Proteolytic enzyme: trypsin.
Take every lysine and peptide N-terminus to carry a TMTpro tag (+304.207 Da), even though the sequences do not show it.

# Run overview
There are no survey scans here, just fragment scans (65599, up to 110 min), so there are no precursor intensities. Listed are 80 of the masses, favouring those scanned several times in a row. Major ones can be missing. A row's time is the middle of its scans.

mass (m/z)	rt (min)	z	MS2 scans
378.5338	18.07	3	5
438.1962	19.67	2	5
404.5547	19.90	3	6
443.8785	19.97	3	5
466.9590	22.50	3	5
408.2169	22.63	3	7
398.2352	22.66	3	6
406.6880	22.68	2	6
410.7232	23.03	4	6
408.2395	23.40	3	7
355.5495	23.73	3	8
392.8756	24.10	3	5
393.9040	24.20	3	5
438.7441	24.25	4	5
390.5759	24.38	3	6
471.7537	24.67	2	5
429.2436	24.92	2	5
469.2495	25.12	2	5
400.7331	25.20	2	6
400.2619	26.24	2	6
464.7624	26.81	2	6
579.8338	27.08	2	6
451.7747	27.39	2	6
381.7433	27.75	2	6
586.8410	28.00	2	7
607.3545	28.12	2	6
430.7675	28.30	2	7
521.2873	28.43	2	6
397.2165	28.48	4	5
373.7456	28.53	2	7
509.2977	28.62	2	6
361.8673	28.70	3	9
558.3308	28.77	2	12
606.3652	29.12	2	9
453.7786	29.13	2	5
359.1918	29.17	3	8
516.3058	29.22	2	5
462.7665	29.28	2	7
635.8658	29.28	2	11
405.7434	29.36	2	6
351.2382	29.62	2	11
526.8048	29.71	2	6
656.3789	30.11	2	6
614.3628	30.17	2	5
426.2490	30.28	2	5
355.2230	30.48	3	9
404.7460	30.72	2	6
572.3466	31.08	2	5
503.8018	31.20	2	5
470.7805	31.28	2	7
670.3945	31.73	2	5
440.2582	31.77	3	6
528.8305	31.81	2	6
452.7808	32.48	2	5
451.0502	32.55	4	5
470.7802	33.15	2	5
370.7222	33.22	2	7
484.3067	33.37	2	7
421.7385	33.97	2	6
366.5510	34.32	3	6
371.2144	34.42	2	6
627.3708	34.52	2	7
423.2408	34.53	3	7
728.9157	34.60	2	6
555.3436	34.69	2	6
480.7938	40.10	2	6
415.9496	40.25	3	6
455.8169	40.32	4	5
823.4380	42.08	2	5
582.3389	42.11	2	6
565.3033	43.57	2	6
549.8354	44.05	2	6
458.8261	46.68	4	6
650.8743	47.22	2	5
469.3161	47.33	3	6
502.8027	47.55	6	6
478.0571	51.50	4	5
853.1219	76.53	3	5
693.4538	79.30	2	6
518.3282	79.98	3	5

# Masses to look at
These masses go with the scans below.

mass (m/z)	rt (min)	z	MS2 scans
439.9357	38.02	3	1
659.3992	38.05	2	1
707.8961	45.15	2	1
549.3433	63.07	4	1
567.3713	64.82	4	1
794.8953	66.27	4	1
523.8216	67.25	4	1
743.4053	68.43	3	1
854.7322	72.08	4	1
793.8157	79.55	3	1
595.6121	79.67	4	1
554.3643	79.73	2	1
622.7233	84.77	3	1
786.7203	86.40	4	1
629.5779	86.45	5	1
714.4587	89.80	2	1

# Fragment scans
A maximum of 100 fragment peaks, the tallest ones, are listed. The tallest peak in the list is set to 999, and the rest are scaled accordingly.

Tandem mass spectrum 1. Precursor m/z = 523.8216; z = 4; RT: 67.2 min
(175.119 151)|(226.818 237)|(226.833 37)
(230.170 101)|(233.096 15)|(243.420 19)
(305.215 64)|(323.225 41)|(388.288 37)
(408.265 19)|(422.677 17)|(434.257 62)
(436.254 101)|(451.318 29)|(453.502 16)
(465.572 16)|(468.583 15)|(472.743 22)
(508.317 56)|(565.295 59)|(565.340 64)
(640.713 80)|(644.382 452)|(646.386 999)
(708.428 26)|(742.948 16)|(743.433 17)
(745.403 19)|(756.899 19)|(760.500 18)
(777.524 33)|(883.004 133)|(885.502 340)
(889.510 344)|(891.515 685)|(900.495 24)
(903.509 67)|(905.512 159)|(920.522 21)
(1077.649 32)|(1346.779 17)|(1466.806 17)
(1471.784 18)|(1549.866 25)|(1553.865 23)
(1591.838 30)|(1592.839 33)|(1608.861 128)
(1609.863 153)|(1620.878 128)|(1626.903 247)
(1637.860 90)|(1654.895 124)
Explained peaks: 175.119 -> y(1), 777.524 -> y(4), 1077.649 -> y(6), 436.254 -> b(1), 508.317 -> b(3) 2+, 565.340 -> b(4) 2+, 743.433 -> b(7) 2+, 760.500 -> y(4)-NH3, 408.265 -> a(1), 305.215 -> whole tag
Peptide: MFKNWGLKR
Estimated probability: 90%
Other possibilities: none

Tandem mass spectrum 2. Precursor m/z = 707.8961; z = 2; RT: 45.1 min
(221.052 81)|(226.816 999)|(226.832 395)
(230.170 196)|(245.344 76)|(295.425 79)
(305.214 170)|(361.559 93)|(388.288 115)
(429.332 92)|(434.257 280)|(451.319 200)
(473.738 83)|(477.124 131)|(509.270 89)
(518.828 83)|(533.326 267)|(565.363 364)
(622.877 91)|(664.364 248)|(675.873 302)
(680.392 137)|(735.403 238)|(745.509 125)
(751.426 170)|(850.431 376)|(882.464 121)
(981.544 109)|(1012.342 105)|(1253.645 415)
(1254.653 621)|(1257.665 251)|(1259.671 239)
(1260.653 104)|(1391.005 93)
Explained peaks: 451.319 -> y(1), 565.363 -> y(2), 680.392 -> y(3), 751.426 -> y(4), 882.464 -> y(5), 981.544 -> y(6), 434.257 -> b(1), 533.326 -> b(2), 664.364 -> b(3), 735.403 -> b(4), 850.431 -> b(5), 305.214 -> whole tag
Peptide: EVMADNK
Estimated probability: 99%
Other possibilities: none

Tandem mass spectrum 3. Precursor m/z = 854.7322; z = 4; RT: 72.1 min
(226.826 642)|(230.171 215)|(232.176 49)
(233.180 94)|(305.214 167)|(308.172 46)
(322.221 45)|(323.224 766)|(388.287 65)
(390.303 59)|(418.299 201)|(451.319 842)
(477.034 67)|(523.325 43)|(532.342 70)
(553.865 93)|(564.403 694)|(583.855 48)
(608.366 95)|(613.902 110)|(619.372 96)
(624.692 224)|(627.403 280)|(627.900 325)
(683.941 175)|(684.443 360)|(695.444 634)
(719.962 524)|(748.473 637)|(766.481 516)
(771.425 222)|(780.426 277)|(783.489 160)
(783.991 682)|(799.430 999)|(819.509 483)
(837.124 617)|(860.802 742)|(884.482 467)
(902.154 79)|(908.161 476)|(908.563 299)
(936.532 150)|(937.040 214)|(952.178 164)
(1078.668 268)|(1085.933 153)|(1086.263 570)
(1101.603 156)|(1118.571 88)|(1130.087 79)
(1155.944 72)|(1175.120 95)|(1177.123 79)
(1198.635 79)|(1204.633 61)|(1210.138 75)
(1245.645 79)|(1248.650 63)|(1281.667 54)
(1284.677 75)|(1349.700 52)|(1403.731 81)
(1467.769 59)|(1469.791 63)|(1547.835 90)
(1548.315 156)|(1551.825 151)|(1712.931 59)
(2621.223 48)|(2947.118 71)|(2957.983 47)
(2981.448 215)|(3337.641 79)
Explained peaks: none
Peptide: no confident match

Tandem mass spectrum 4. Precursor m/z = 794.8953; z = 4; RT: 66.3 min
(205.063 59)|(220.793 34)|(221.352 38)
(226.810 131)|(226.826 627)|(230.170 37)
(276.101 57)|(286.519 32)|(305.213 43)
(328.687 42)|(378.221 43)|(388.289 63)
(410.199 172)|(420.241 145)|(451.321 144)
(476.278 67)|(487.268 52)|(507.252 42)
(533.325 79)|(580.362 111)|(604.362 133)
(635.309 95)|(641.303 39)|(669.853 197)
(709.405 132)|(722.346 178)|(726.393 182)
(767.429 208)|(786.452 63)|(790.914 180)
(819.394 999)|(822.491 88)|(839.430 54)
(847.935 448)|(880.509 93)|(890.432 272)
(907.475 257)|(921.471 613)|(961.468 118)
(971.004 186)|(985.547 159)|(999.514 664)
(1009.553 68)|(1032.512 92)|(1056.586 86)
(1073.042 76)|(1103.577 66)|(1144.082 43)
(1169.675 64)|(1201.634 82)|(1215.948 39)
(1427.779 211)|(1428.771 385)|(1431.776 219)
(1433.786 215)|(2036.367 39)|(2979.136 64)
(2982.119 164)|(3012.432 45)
Explained peaks: 507.252 -> y(5), 635.309 -> y(7), 722.346 -> y(8), 819.394 -> y(9), 410.199 -> y(9) 2+, 890.432 -> y(10), 961.468 -> y(11), 1032.512 -> y(12), 476.278 -> b(2), 1201.634 -> b(9), 669.853 -> b(10) 2+, 726.393 -> b(11) 2+, 790.914 -> b(12) 2+, 847.935 -> b(14) 2+, 921.471 -> b(15) 2+, 971.004 -> b(16) 2+, 999.514 -> b(17) 2+, 1073.042 -> b(18) 2+, 839.430 -> b(14)-NH3 2+, 205.063 -> int. GM[Oxidation], 276.101 -> int. GM[Oxidation]A, 305.213 -> whole tag
Peptide: GNPTVEAEVHLEGGFVGM[Oxidation]AAAPSGASTGSR
Estimated probability: 99%
Other possibilities: none
Probable second peptide in the scan: DLAYIEEK [z=2] - 451.321 -> y(1), 533.325 -> b(2), 580.362 -> y(2), 604.362 -> b(3), 709.405 -> y(3), 767.429 -> b(4), 822.491 -> y(4), 880.509 -> b(5), 985.547 -> y(5), 1009.553 -> b(6), 1056.586 -> y(6), 1169.675 -> y(7)

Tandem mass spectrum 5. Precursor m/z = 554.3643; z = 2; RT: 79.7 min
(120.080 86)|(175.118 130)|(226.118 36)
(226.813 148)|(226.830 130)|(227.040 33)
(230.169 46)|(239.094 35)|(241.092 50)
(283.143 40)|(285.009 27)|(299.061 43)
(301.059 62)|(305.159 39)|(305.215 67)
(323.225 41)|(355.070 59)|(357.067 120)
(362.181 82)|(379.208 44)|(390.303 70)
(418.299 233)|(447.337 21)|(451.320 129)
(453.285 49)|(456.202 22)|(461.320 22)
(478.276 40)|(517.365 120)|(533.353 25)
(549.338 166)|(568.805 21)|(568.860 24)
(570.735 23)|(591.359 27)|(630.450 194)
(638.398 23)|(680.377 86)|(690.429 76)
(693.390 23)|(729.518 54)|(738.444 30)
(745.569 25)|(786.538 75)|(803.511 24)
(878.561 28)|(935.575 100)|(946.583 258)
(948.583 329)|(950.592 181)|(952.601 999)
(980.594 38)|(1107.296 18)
Explained peaks: 175.118 -> y(1), 379.208 -> y(3), 478.276 -> y(4), 591.359 -> y(5), 690.429 -> y(6), 418.299 -> b(1), 517.365 -> b(2), 630.450 -> b(3), 729.518 -> b(4), 786.538 -> b(5), 305.159 -> y(2)-NH3, 362.181 -> y(3)-NH3, 390.303 -> a(1), 120.080 -> imm(F), 305.215 -> whole tag
Peptide: IVLVGFR
Estimated probability: 99%
Other possibilities: none

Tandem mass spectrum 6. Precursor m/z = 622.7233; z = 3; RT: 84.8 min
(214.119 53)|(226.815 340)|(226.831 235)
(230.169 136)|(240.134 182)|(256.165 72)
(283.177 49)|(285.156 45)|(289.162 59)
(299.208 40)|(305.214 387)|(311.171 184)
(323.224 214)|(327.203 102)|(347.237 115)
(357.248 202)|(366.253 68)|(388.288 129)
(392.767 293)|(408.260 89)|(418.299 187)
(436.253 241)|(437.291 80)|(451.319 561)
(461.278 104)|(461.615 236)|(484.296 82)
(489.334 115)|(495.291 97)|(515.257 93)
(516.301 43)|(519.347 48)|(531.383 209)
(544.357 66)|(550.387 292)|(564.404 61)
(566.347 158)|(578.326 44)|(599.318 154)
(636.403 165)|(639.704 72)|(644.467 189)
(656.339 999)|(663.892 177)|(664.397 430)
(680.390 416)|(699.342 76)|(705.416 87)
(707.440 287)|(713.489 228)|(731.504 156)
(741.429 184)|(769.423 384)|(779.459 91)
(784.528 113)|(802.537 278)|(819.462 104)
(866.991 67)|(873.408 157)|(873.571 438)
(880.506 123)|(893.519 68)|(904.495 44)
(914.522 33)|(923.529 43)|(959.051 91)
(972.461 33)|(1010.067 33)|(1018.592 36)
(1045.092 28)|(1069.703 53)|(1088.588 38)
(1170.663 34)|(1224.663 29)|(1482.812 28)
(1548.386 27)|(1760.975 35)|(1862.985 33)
Explained peaks: 451.319 -> y(1), 566.347 -> y(2), 680.390 -> y(3), 779.459 -> y(4), 880.506 -> y(5), 418.299 -> b(1), 531.383 -> b(2), 644.467 -> b(3), 731.504 -> b(4), 802.537 -> b(5), 873.571 -> b(6), 713.489 -> b(4)-H2O, 784.528 -> b(5)-H2O, 1069.703 -> b(8)-H2O, 256.165 -> int. AAI, 305.214 -> whole tag
Peptide: ILLSAAITVNDK
Estimated probability: 99%
Other possibilities: none

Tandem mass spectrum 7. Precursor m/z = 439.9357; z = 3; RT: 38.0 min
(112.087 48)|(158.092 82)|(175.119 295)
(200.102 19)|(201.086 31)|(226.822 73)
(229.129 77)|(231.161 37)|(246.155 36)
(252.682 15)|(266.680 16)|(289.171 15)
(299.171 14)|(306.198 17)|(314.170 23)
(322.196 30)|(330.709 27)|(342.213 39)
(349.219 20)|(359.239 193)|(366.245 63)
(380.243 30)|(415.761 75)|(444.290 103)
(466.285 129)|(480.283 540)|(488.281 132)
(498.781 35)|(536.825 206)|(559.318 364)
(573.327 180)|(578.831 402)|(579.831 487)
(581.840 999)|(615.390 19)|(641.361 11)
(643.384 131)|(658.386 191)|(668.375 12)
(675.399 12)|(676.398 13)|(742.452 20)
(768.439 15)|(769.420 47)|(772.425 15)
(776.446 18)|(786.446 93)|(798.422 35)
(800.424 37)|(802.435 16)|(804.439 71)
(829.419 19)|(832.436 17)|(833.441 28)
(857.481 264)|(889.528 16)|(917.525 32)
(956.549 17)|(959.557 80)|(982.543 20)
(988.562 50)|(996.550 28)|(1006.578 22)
Explained peaks: 175.119 -> y(1), 246.155 -> y(2), 359.239 -> y(3), 488.281 -> y(4), 559.318 -> y(5), 658.386 -> y(6), 786.446 -> y(7), 857.481 -> y(8), 231.161 -> b(1) 2+, 266.680 -> b(2) 2+, 330.709 -> b(3) 2+, 380.243 -> b(4) 2+, 415.761 -> b(5) 2+, 959.557 -> b(6), 480.283 -> b(6) 2+, 536.825 -> b(7) 2+, 158.092 -> y(1)-NH3, 229.129 -> y(2)-NH3, 342.213 -> y(3)-NH3, 641.361 -> y(6)-NH3, 768.439 -> y(7)-H2O, 769.420 -> y(7)-NH3, 643.384 -> b(3)-NH3, 322.196 -> b(3)-NH3 2+, 742.452 -> b(4)-NH3, 200.102 -> int. AQ, 201.086 -> int. AE, 299.171 -> int. AQV, 314.170 -> int. AEL, 112.087 -> imm(R-NH3)
Peptide: RAQVAELAR
Estimated probability: 99%
Other possibilities: none

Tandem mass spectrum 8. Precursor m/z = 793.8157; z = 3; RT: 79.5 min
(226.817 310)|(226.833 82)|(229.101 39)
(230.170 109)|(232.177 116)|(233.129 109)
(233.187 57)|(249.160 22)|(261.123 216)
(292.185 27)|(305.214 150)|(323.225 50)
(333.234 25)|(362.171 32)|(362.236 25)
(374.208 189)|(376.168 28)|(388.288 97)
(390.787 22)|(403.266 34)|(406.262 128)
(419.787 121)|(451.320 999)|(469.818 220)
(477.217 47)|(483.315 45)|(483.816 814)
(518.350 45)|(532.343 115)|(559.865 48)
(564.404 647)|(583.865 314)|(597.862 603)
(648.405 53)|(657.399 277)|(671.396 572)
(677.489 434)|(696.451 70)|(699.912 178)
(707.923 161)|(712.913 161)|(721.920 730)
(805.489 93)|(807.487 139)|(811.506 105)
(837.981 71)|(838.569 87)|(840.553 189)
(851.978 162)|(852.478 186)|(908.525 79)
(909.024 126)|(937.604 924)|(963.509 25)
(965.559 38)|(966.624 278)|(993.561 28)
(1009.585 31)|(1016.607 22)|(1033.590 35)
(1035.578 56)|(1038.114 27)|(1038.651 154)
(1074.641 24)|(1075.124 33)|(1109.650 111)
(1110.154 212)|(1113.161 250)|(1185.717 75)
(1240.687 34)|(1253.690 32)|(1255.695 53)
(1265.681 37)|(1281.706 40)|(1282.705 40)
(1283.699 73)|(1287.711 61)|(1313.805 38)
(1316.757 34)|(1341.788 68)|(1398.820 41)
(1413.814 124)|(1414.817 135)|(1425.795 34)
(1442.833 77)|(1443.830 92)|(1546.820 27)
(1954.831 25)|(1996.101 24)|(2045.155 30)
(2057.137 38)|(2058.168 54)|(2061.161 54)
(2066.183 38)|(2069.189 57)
Explained peaks: 451.320 -> y(1), 564.404 -> y(2), 677.489 -> y(3), 840.553 -> y(4), 937.604 -> y(5), 1038.651 -> y(6), 1185.717 -> y(7), 1316.757 -> y(8), 1413.814 -> y(9), 406.262 -> b(1), 838.569 -> b(2), 419.787 -> b(2) 2+, 966.624 -> b(3), 483.816 -> b(3) 2+, 532.343 -> b(4) 2+, 597.862 -> b(5) 2+, 1341.788 -> b(6), 671.396 -> b(6) 2+, 1442.833 -> b(7), 721.920 -> b(7) 2+, 851.978 -> b(9) 2+, 908.525 -> b(10) 2+, 1425.795 -> b(7)-NH3, 712.913 -> b(7)-H2O 2+, 229.101 -> int. PM, 233.129 -> int. PY-CO, 261.123 -> int. PY, 362.171 -> int. TPY, 374.208 -> int. PYL, 376.168 -> int. PMF, 477.217 -> int. PMFT, 305.214 -> whole tag, 852.478 -> b(9) 2+ iso1, 909.024 -> b(10) 2+ iso1, 1414.817 -> y(9) iso1, 1443.830 -> b(7) iso1
Peptide: TKQPMFTPYLIK
Estimated probability: 99%
Other possibilities: none

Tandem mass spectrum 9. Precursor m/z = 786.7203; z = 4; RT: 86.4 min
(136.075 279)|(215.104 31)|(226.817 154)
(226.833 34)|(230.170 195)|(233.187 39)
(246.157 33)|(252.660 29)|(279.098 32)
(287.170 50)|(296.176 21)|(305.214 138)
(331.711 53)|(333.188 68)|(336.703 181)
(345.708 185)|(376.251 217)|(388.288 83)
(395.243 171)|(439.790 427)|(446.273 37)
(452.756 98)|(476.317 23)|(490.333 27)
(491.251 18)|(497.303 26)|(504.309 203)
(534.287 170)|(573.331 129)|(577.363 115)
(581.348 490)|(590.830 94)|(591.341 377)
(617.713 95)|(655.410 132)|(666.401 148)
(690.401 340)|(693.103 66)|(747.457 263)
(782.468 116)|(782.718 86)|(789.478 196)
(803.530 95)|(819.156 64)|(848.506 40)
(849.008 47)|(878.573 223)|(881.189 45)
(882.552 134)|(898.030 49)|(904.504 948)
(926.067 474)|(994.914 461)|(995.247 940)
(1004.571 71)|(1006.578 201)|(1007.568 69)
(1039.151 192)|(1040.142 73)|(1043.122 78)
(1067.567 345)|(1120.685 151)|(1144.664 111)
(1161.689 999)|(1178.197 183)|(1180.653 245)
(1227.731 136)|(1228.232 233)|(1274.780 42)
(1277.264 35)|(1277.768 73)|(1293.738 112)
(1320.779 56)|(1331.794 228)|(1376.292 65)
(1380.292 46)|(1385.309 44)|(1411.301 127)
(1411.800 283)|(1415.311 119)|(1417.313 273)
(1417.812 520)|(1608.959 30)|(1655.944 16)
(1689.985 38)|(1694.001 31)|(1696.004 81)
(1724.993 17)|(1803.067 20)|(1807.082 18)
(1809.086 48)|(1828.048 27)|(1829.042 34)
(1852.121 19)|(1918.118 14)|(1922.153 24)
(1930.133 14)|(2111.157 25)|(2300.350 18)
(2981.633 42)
Explained peaks: 246.157 -> y(2), 333.188 -> y(3), 446.273 -> y(4), 878.573 -> y(5), 439.790 -> y(5) 2+, 497.303 -> y(6) 2+, 1161.689 -> y(8), 581.348 -> y(8) 2+, 1274.780 -> y(9), 1331.794 -> y(10), 666.401 -> y(10) 2+, 882.552 -> y(11) 2+, 926.067 -> y(12) 2+, 617.713 -> y(12) 3+, 655.410 -> y(13) 3+, 1039.151 -> y(14) 2+, 693.103 -> y(14) 3+, 1120.685 -> y(15) 2+, 747.457 -> y(15) 3+, 1178.197 -> y(16) 2+, 1227.731 -> y(17) 2+, 1277.264 -> y(18) 2+, 1320.779 -> y(19) 2+, 376.251 -> b(1), 504.309 -> b(2), 591.341 -> b(3), 789.478 -> b(5), 904.504 -> b(6), 1067.567 -> b(7), 1180.653 -> b(8), 1293.738 -> b(9), 1144.664 -> y(8)-NH3, 1376.292 -> y(20)-NH3 2+, 573.331 -> b(3)-H2O, 898.030 -> b(11)-H2O 2+, 476.317 -> a(2), 782.468 -> p-NH3 4+, 215.104 -> int. VD, 279.098 -> int. DY, 490.333 -> int. KG, 491.251 -> int. VDYL, 577.363 -> int. SKG, 136.075 -> imm(Y), 305.214 -> whole tag, 782.718 -> p-NH3 4+ iso1, 1228.232 -> y(17) 2+ iso1, 1277.768 -> y(18) 2+ iso1
Peptide: AQSVVDYLISKGIPADKISAR
Estimated probability: 99%
Other possibilities: none

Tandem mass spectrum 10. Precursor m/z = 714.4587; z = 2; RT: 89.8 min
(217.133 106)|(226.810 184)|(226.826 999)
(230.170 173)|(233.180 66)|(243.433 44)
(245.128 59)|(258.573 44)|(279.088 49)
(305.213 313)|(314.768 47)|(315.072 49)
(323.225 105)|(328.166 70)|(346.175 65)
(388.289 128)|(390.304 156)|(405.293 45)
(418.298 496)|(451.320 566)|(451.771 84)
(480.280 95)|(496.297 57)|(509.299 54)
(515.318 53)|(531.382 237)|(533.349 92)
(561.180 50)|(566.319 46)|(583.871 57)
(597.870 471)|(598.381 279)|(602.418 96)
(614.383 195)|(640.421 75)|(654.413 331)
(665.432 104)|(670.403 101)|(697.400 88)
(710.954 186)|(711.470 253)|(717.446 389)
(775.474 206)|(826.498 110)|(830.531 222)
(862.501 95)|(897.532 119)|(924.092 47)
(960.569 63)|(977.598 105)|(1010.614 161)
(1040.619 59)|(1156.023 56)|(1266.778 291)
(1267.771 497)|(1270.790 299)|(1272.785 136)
Explained peaks: 451.320 -> y(1), 711.470 -> y(3), 826.498 -> y(4), 897.532 -> y(5), 1010.614 -> y(6), 418.298 -> b(1), 531.382 -> b(2), 602.418 -> b(3), 717.446 -> b(4), 830.531 -> b(5), 977.598 -> b(6), 390.304 -> a(1), 305.213 -> whole tag
Peptide: LIADLFK
Estimated probability: 90%
Other possibilities: LIGEIFK, probability 5%

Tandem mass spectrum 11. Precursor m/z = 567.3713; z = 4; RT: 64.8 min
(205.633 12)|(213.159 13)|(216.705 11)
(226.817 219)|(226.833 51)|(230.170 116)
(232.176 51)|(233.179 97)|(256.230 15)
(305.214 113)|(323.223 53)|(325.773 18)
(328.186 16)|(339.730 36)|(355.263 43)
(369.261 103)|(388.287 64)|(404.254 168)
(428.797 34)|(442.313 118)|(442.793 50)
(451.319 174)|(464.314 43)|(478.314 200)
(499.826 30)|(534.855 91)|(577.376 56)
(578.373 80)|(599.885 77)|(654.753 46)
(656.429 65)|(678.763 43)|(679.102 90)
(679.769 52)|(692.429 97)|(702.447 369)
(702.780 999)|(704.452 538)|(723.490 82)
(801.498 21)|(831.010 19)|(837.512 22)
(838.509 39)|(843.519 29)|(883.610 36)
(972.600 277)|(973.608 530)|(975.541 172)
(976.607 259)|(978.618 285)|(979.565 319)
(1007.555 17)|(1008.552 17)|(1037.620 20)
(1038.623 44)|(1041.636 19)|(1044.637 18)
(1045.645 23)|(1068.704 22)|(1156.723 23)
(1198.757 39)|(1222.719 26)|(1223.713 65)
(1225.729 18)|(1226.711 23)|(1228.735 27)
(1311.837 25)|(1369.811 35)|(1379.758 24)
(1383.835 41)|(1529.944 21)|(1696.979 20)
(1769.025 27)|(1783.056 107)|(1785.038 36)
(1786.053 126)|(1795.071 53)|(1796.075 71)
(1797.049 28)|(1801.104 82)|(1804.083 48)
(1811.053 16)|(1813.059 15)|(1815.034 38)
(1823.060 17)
Explained peaks: 451.319 -> y(1), 883.610 -> y(2), 442.313 -> y(2) 2+, 499.826 -> y(3) 2+, 1198.757 -> y(5), 599.885 -> y(5) 2+, 1311.837 -> y(6), 656.429 -> y(6) 2+, 1529.944 -> y(8), 369.261 -> b(1) 2+, 442.793 -> b(2) 2+, 478.314 -> b(3) 2+, 1068.704 -> b(4), 534.855 -> b(4) 2+, 578.373 -> b(5) 2+, 1383.835 -> b(7), 692.429 -> b(7) 2+, 305.214 -> whole tag
Peptide: KFAISIDKK
Estimated probability: 99%
Other possibilities: none

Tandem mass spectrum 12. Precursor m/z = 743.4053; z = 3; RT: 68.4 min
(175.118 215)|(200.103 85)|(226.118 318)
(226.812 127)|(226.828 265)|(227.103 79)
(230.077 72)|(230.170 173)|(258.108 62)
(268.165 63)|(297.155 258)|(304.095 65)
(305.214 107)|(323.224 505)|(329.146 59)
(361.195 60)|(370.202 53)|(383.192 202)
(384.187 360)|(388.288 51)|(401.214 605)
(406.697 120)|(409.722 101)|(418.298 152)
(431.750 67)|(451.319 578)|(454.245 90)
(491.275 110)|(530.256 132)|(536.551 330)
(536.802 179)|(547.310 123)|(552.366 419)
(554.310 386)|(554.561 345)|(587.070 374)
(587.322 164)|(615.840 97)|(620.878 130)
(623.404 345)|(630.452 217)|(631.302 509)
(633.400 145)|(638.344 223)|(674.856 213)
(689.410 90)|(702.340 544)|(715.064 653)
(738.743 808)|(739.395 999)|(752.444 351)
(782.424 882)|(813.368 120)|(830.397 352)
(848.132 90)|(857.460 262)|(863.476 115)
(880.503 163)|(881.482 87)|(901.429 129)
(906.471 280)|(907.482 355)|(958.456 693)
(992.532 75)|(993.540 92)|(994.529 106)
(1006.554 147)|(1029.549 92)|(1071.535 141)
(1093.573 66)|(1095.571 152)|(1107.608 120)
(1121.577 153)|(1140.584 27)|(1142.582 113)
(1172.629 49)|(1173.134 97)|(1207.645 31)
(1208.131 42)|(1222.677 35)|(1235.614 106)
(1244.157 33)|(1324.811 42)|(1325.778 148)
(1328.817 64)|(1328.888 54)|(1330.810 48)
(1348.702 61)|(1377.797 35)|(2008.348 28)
Explained peaks: 451.319 -> y(1), 552.366 -> y(2), 623.404 -> y(3), 752.444 -> y(4), 880.503 -> y(5), 491.275 -> b(2), 638.344 -> b(3), 739.395 -> b(4), 907.482 -> b(6), 1006.554 -> b(7), 1121.577 -> b(8), 1235.614 -> b(9), 1348.702 -> b(10), 863.476 -> y(5)-NH3, 431.750 -> y(5)-H2O 2+, 268.165 -> int. PAV, 329.146 -> int. VDN, 383.192 -> int. PAVD, 305.214 -> whole tag
Peptide: GEFTPAVDNLQEATK
Estimated probability: 99%
Other possibilities: none

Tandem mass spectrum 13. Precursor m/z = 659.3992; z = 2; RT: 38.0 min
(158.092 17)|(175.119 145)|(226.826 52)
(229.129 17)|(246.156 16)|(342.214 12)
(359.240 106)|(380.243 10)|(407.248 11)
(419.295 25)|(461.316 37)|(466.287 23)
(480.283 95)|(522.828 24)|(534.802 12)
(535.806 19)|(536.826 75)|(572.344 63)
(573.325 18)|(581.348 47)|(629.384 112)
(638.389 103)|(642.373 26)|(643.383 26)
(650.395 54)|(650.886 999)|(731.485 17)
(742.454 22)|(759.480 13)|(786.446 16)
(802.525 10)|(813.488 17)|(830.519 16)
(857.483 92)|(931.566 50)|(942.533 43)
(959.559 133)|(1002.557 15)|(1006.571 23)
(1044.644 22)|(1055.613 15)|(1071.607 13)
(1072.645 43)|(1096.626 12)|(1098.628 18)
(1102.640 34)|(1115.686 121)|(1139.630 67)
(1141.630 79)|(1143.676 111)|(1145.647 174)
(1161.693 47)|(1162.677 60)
Same neutral mass as scan 7, at another charge and at about the same time. The peaks in common include that scan's b(6), b(6) 2+, b(7) 2+, y(1), y(2), y(3), y(7) and y(8).
Explained peaks: 175.119 -> y(1), 246.156 -> y(2), 359.240 -> y(3), 786.446 -> y(7), 857.483 -> y(8), 461.316 -> b(1), 759.480 -> b(4), 380.243 -> b(4) 2+, 830.519 -> b(5), 959.559 -> b(6), 480.283 -> b(6) 2+, 1072.645 -> b(7), 536.826 -> b(7) 2+, 1143.676 -> b(8), 572.344 -> b(8) 2+, 158.092 -> y(1)-NH3, 229.129 -> y(2)-NH3, 342.214 -> y(3)-NH3, 643.383 -> b(3)-NH3, 742.454 -> b(4)-NH3, 813.488 -> b(5)-NH3, 407.248 -> b(5)-NH3 2+, 942.533 -> b(6)-NH3, 1055.613 -> b(7)-NH3, 731.485 -> a(4), 802.525 -> a(5), 931.566 -> a(6), 1044.644 -> a(7), 1115.686 -> a(8), 650.395 -> p-H2O 2+, 650.886 -> p-NH3 2+
Peptide: RAQVAELAR
Estimated probability: 99%
Other possibilities: none

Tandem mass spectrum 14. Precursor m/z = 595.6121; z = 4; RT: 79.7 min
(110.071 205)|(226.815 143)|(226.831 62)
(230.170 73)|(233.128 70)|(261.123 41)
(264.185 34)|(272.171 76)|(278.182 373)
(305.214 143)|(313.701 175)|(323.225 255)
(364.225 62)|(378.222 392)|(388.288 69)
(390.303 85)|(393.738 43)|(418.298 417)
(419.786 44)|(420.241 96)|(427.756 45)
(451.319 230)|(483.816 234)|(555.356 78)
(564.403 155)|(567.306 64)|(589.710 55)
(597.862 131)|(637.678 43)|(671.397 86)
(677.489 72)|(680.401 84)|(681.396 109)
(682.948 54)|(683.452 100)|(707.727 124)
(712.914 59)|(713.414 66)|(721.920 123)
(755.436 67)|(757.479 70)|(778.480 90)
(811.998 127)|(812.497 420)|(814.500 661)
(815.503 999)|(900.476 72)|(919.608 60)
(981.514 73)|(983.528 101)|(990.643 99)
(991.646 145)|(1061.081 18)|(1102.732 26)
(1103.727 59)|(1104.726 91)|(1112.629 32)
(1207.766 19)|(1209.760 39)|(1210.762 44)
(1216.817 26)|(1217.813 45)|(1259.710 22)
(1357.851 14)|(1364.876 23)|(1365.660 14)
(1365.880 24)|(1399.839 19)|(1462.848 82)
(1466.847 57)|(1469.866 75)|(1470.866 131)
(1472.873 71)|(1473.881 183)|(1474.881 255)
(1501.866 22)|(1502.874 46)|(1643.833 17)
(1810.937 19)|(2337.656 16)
Same neutral mass as scan 8, at another charge and at about the same time. The peaks in common include scan 8's b(2) 2+, b(3) 2+, b(5) 2+, b(6) 2+, b(7) 2+, y(1), y(2) and y(3).
Explained peaks: 451.319 -> y(1), 564.403 -> y(2), 677.489 -> y(3), 419.786 -> b(2) 2+, 483.816 -> b(3) 2+, 597.862 -> b(5) 2+, 671.397 -> b(6) 2+, 721.920 -> b(7) 2+, 712.914 -> b(7)-H2O 2+, 305.214 -> whole tag, 713.414 -> b(7)-H2O 2+ iso1
Peptide: TKQPMFTPYLIK
Estimated probability: 90%
Other possibilities: none

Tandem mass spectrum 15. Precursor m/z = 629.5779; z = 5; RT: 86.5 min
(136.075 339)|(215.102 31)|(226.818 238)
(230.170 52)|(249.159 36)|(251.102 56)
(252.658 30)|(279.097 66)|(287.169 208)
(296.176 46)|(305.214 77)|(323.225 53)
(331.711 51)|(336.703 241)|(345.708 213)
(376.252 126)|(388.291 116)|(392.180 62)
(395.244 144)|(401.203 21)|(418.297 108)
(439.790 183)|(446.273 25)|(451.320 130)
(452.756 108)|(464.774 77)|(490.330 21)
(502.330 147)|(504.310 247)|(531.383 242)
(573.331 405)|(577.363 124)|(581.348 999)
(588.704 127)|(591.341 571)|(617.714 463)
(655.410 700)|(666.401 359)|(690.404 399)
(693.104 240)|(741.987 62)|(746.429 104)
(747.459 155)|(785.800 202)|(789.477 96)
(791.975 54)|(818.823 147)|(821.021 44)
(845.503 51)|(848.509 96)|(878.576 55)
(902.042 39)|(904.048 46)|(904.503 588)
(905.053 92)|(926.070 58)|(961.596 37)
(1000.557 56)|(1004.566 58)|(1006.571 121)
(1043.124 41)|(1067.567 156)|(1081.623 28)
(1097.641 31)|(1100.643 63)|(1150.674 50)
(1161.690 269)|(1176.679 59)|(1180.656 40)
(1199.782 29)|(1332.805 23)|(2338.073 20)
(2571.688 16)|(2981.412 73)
Same neutral mass as scan 9, at another charge and at about the same time. The peaks in common include that scan's y(8), y(8) 2+, y(10) 2+, y(12) 2+, y(12) 3+, y(13) 3+, y(14) 3+ and y(15) 3+.
Explained peaks: 446.273 -> y(4), 878.576 -> y(5), 439.790 -> y(5) 2+, 1161.690 -> y(8), 581.348 -> y(8) 2+, 666.401 -> y(10) 2+, 588.704 -> y(11) 3+, 926.070 -> y(12) 2+, 617.714 -> y(12) 3+, 655.410 -> y(13) 3+, 693.104 -> y(14) 3+, 747.459 -> y(15) 3+, 785.800 -> y(16) 3+, 818.823 -> y(17) 3+, 376.252 -> b(1), 504.310 -> b(2), 591.341 -> b(3), 690.404 -> b(4), 789.477 -> b(5), 904.503 -> b(6), 1067.567 -> b(7), 1180.656 -> b(8), 573.331 -> b(3)-H2O, 215.102 -> int. VD, 251.102 -> int. DY-CO, 279.097 -> int. DY, 392.180 -> int. DYL, 401.203 -> int. SVVD, 490.330 -> int. KG, 577.363 -> int. SKG, 136.075 -> imm(Y), 305.214 -> whole tag
Peptide: AQSVVDYLISKGIPADKISAR
Estimated probability: 99%
Other possibilities: none

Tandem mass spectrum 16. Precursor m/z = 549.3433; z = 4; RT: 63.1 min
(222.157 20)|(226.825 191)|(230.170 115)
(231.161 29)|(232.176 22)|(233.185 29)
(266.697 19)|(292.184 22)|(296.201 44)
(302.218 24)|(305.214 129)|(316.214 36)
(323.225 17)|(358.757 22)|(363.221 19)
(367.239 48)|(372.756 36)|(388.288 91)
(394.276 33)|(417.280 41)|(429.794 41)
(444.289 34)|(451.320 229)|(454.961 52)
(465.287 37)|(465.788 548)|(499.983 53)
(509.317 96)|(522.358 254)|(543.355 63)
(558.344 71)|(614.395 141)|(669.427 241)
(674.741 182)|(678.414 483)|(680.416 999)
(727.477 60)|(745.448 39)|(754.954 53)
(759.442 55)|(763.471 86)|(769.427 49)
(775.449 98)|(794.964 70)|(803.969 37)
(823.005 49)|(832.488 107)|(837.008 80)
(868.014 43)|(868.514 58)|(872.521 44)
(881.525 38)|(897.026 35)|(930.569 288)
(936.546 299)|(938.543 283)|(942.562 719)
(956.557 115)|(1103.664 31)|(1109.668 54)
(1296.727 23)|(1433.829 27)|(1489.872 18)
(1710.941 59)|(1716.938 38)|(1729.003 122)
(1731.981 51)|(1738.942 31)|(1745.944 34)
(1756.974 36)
Explained peaks: 451.320 -> y(1), 522.358 -> y(2), 669.427 -> y(3), 832.488 -> y(4), 231.161 -> b(1) 2+, 316.214 -> b(3) 2+, 372.756 -> b(4) 2+, 930.569 -> b(6), 465.788 -> b(6) 2+, 454.961 -> b(7) 3+, 763.471 -> b(8) 2+, 509.317 -> b(8) 3+, 837.008 -> b(9) 2+, 558.344 -> b(9) 3+, 872.521 -> b(10) 2+, 1433.829 -> y(7)-NH3, 543.355 -> b(2)-NH3, 614.395 -> b(3)-NH3, 727.477 -> b(4)-NH3, 754.954 -> b(8)-NH3 2+, 305.214 -> whole tag
Peptide: RVALADKYFAK
Estimated probability: 99%
Other possibilities: none

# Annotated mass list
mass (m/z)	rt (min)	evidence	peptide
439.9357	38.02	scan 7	RAQVAELAR
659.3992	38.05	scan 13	RAQVAELAR
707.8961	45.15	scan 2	EVMADNK
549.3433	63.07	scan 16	RVALADKYFAK
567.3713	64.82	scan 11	KFAISIDKK
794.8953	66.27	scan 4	GNPTVEAEVHLEGGFVGM[Oxidation]AAAPSGASTGSR
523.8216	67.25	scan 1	MFKNWGLKR
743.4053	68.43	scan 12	GEFTPAVDNLQEATK
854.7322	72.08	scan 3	no label
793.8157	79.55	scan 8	TKQPMFTPYLIK
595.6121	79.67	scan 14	TKQPMFTPYLIK
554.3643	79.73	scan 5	IVLVGFR
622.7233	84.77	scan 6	ILLSAAITVNDK
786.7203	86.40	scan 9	AQSVVDYLISKGIPADKISAR
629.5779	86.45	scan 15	AQSVVDYLISKGIPADKISAR
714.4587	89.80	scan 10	LIADLFK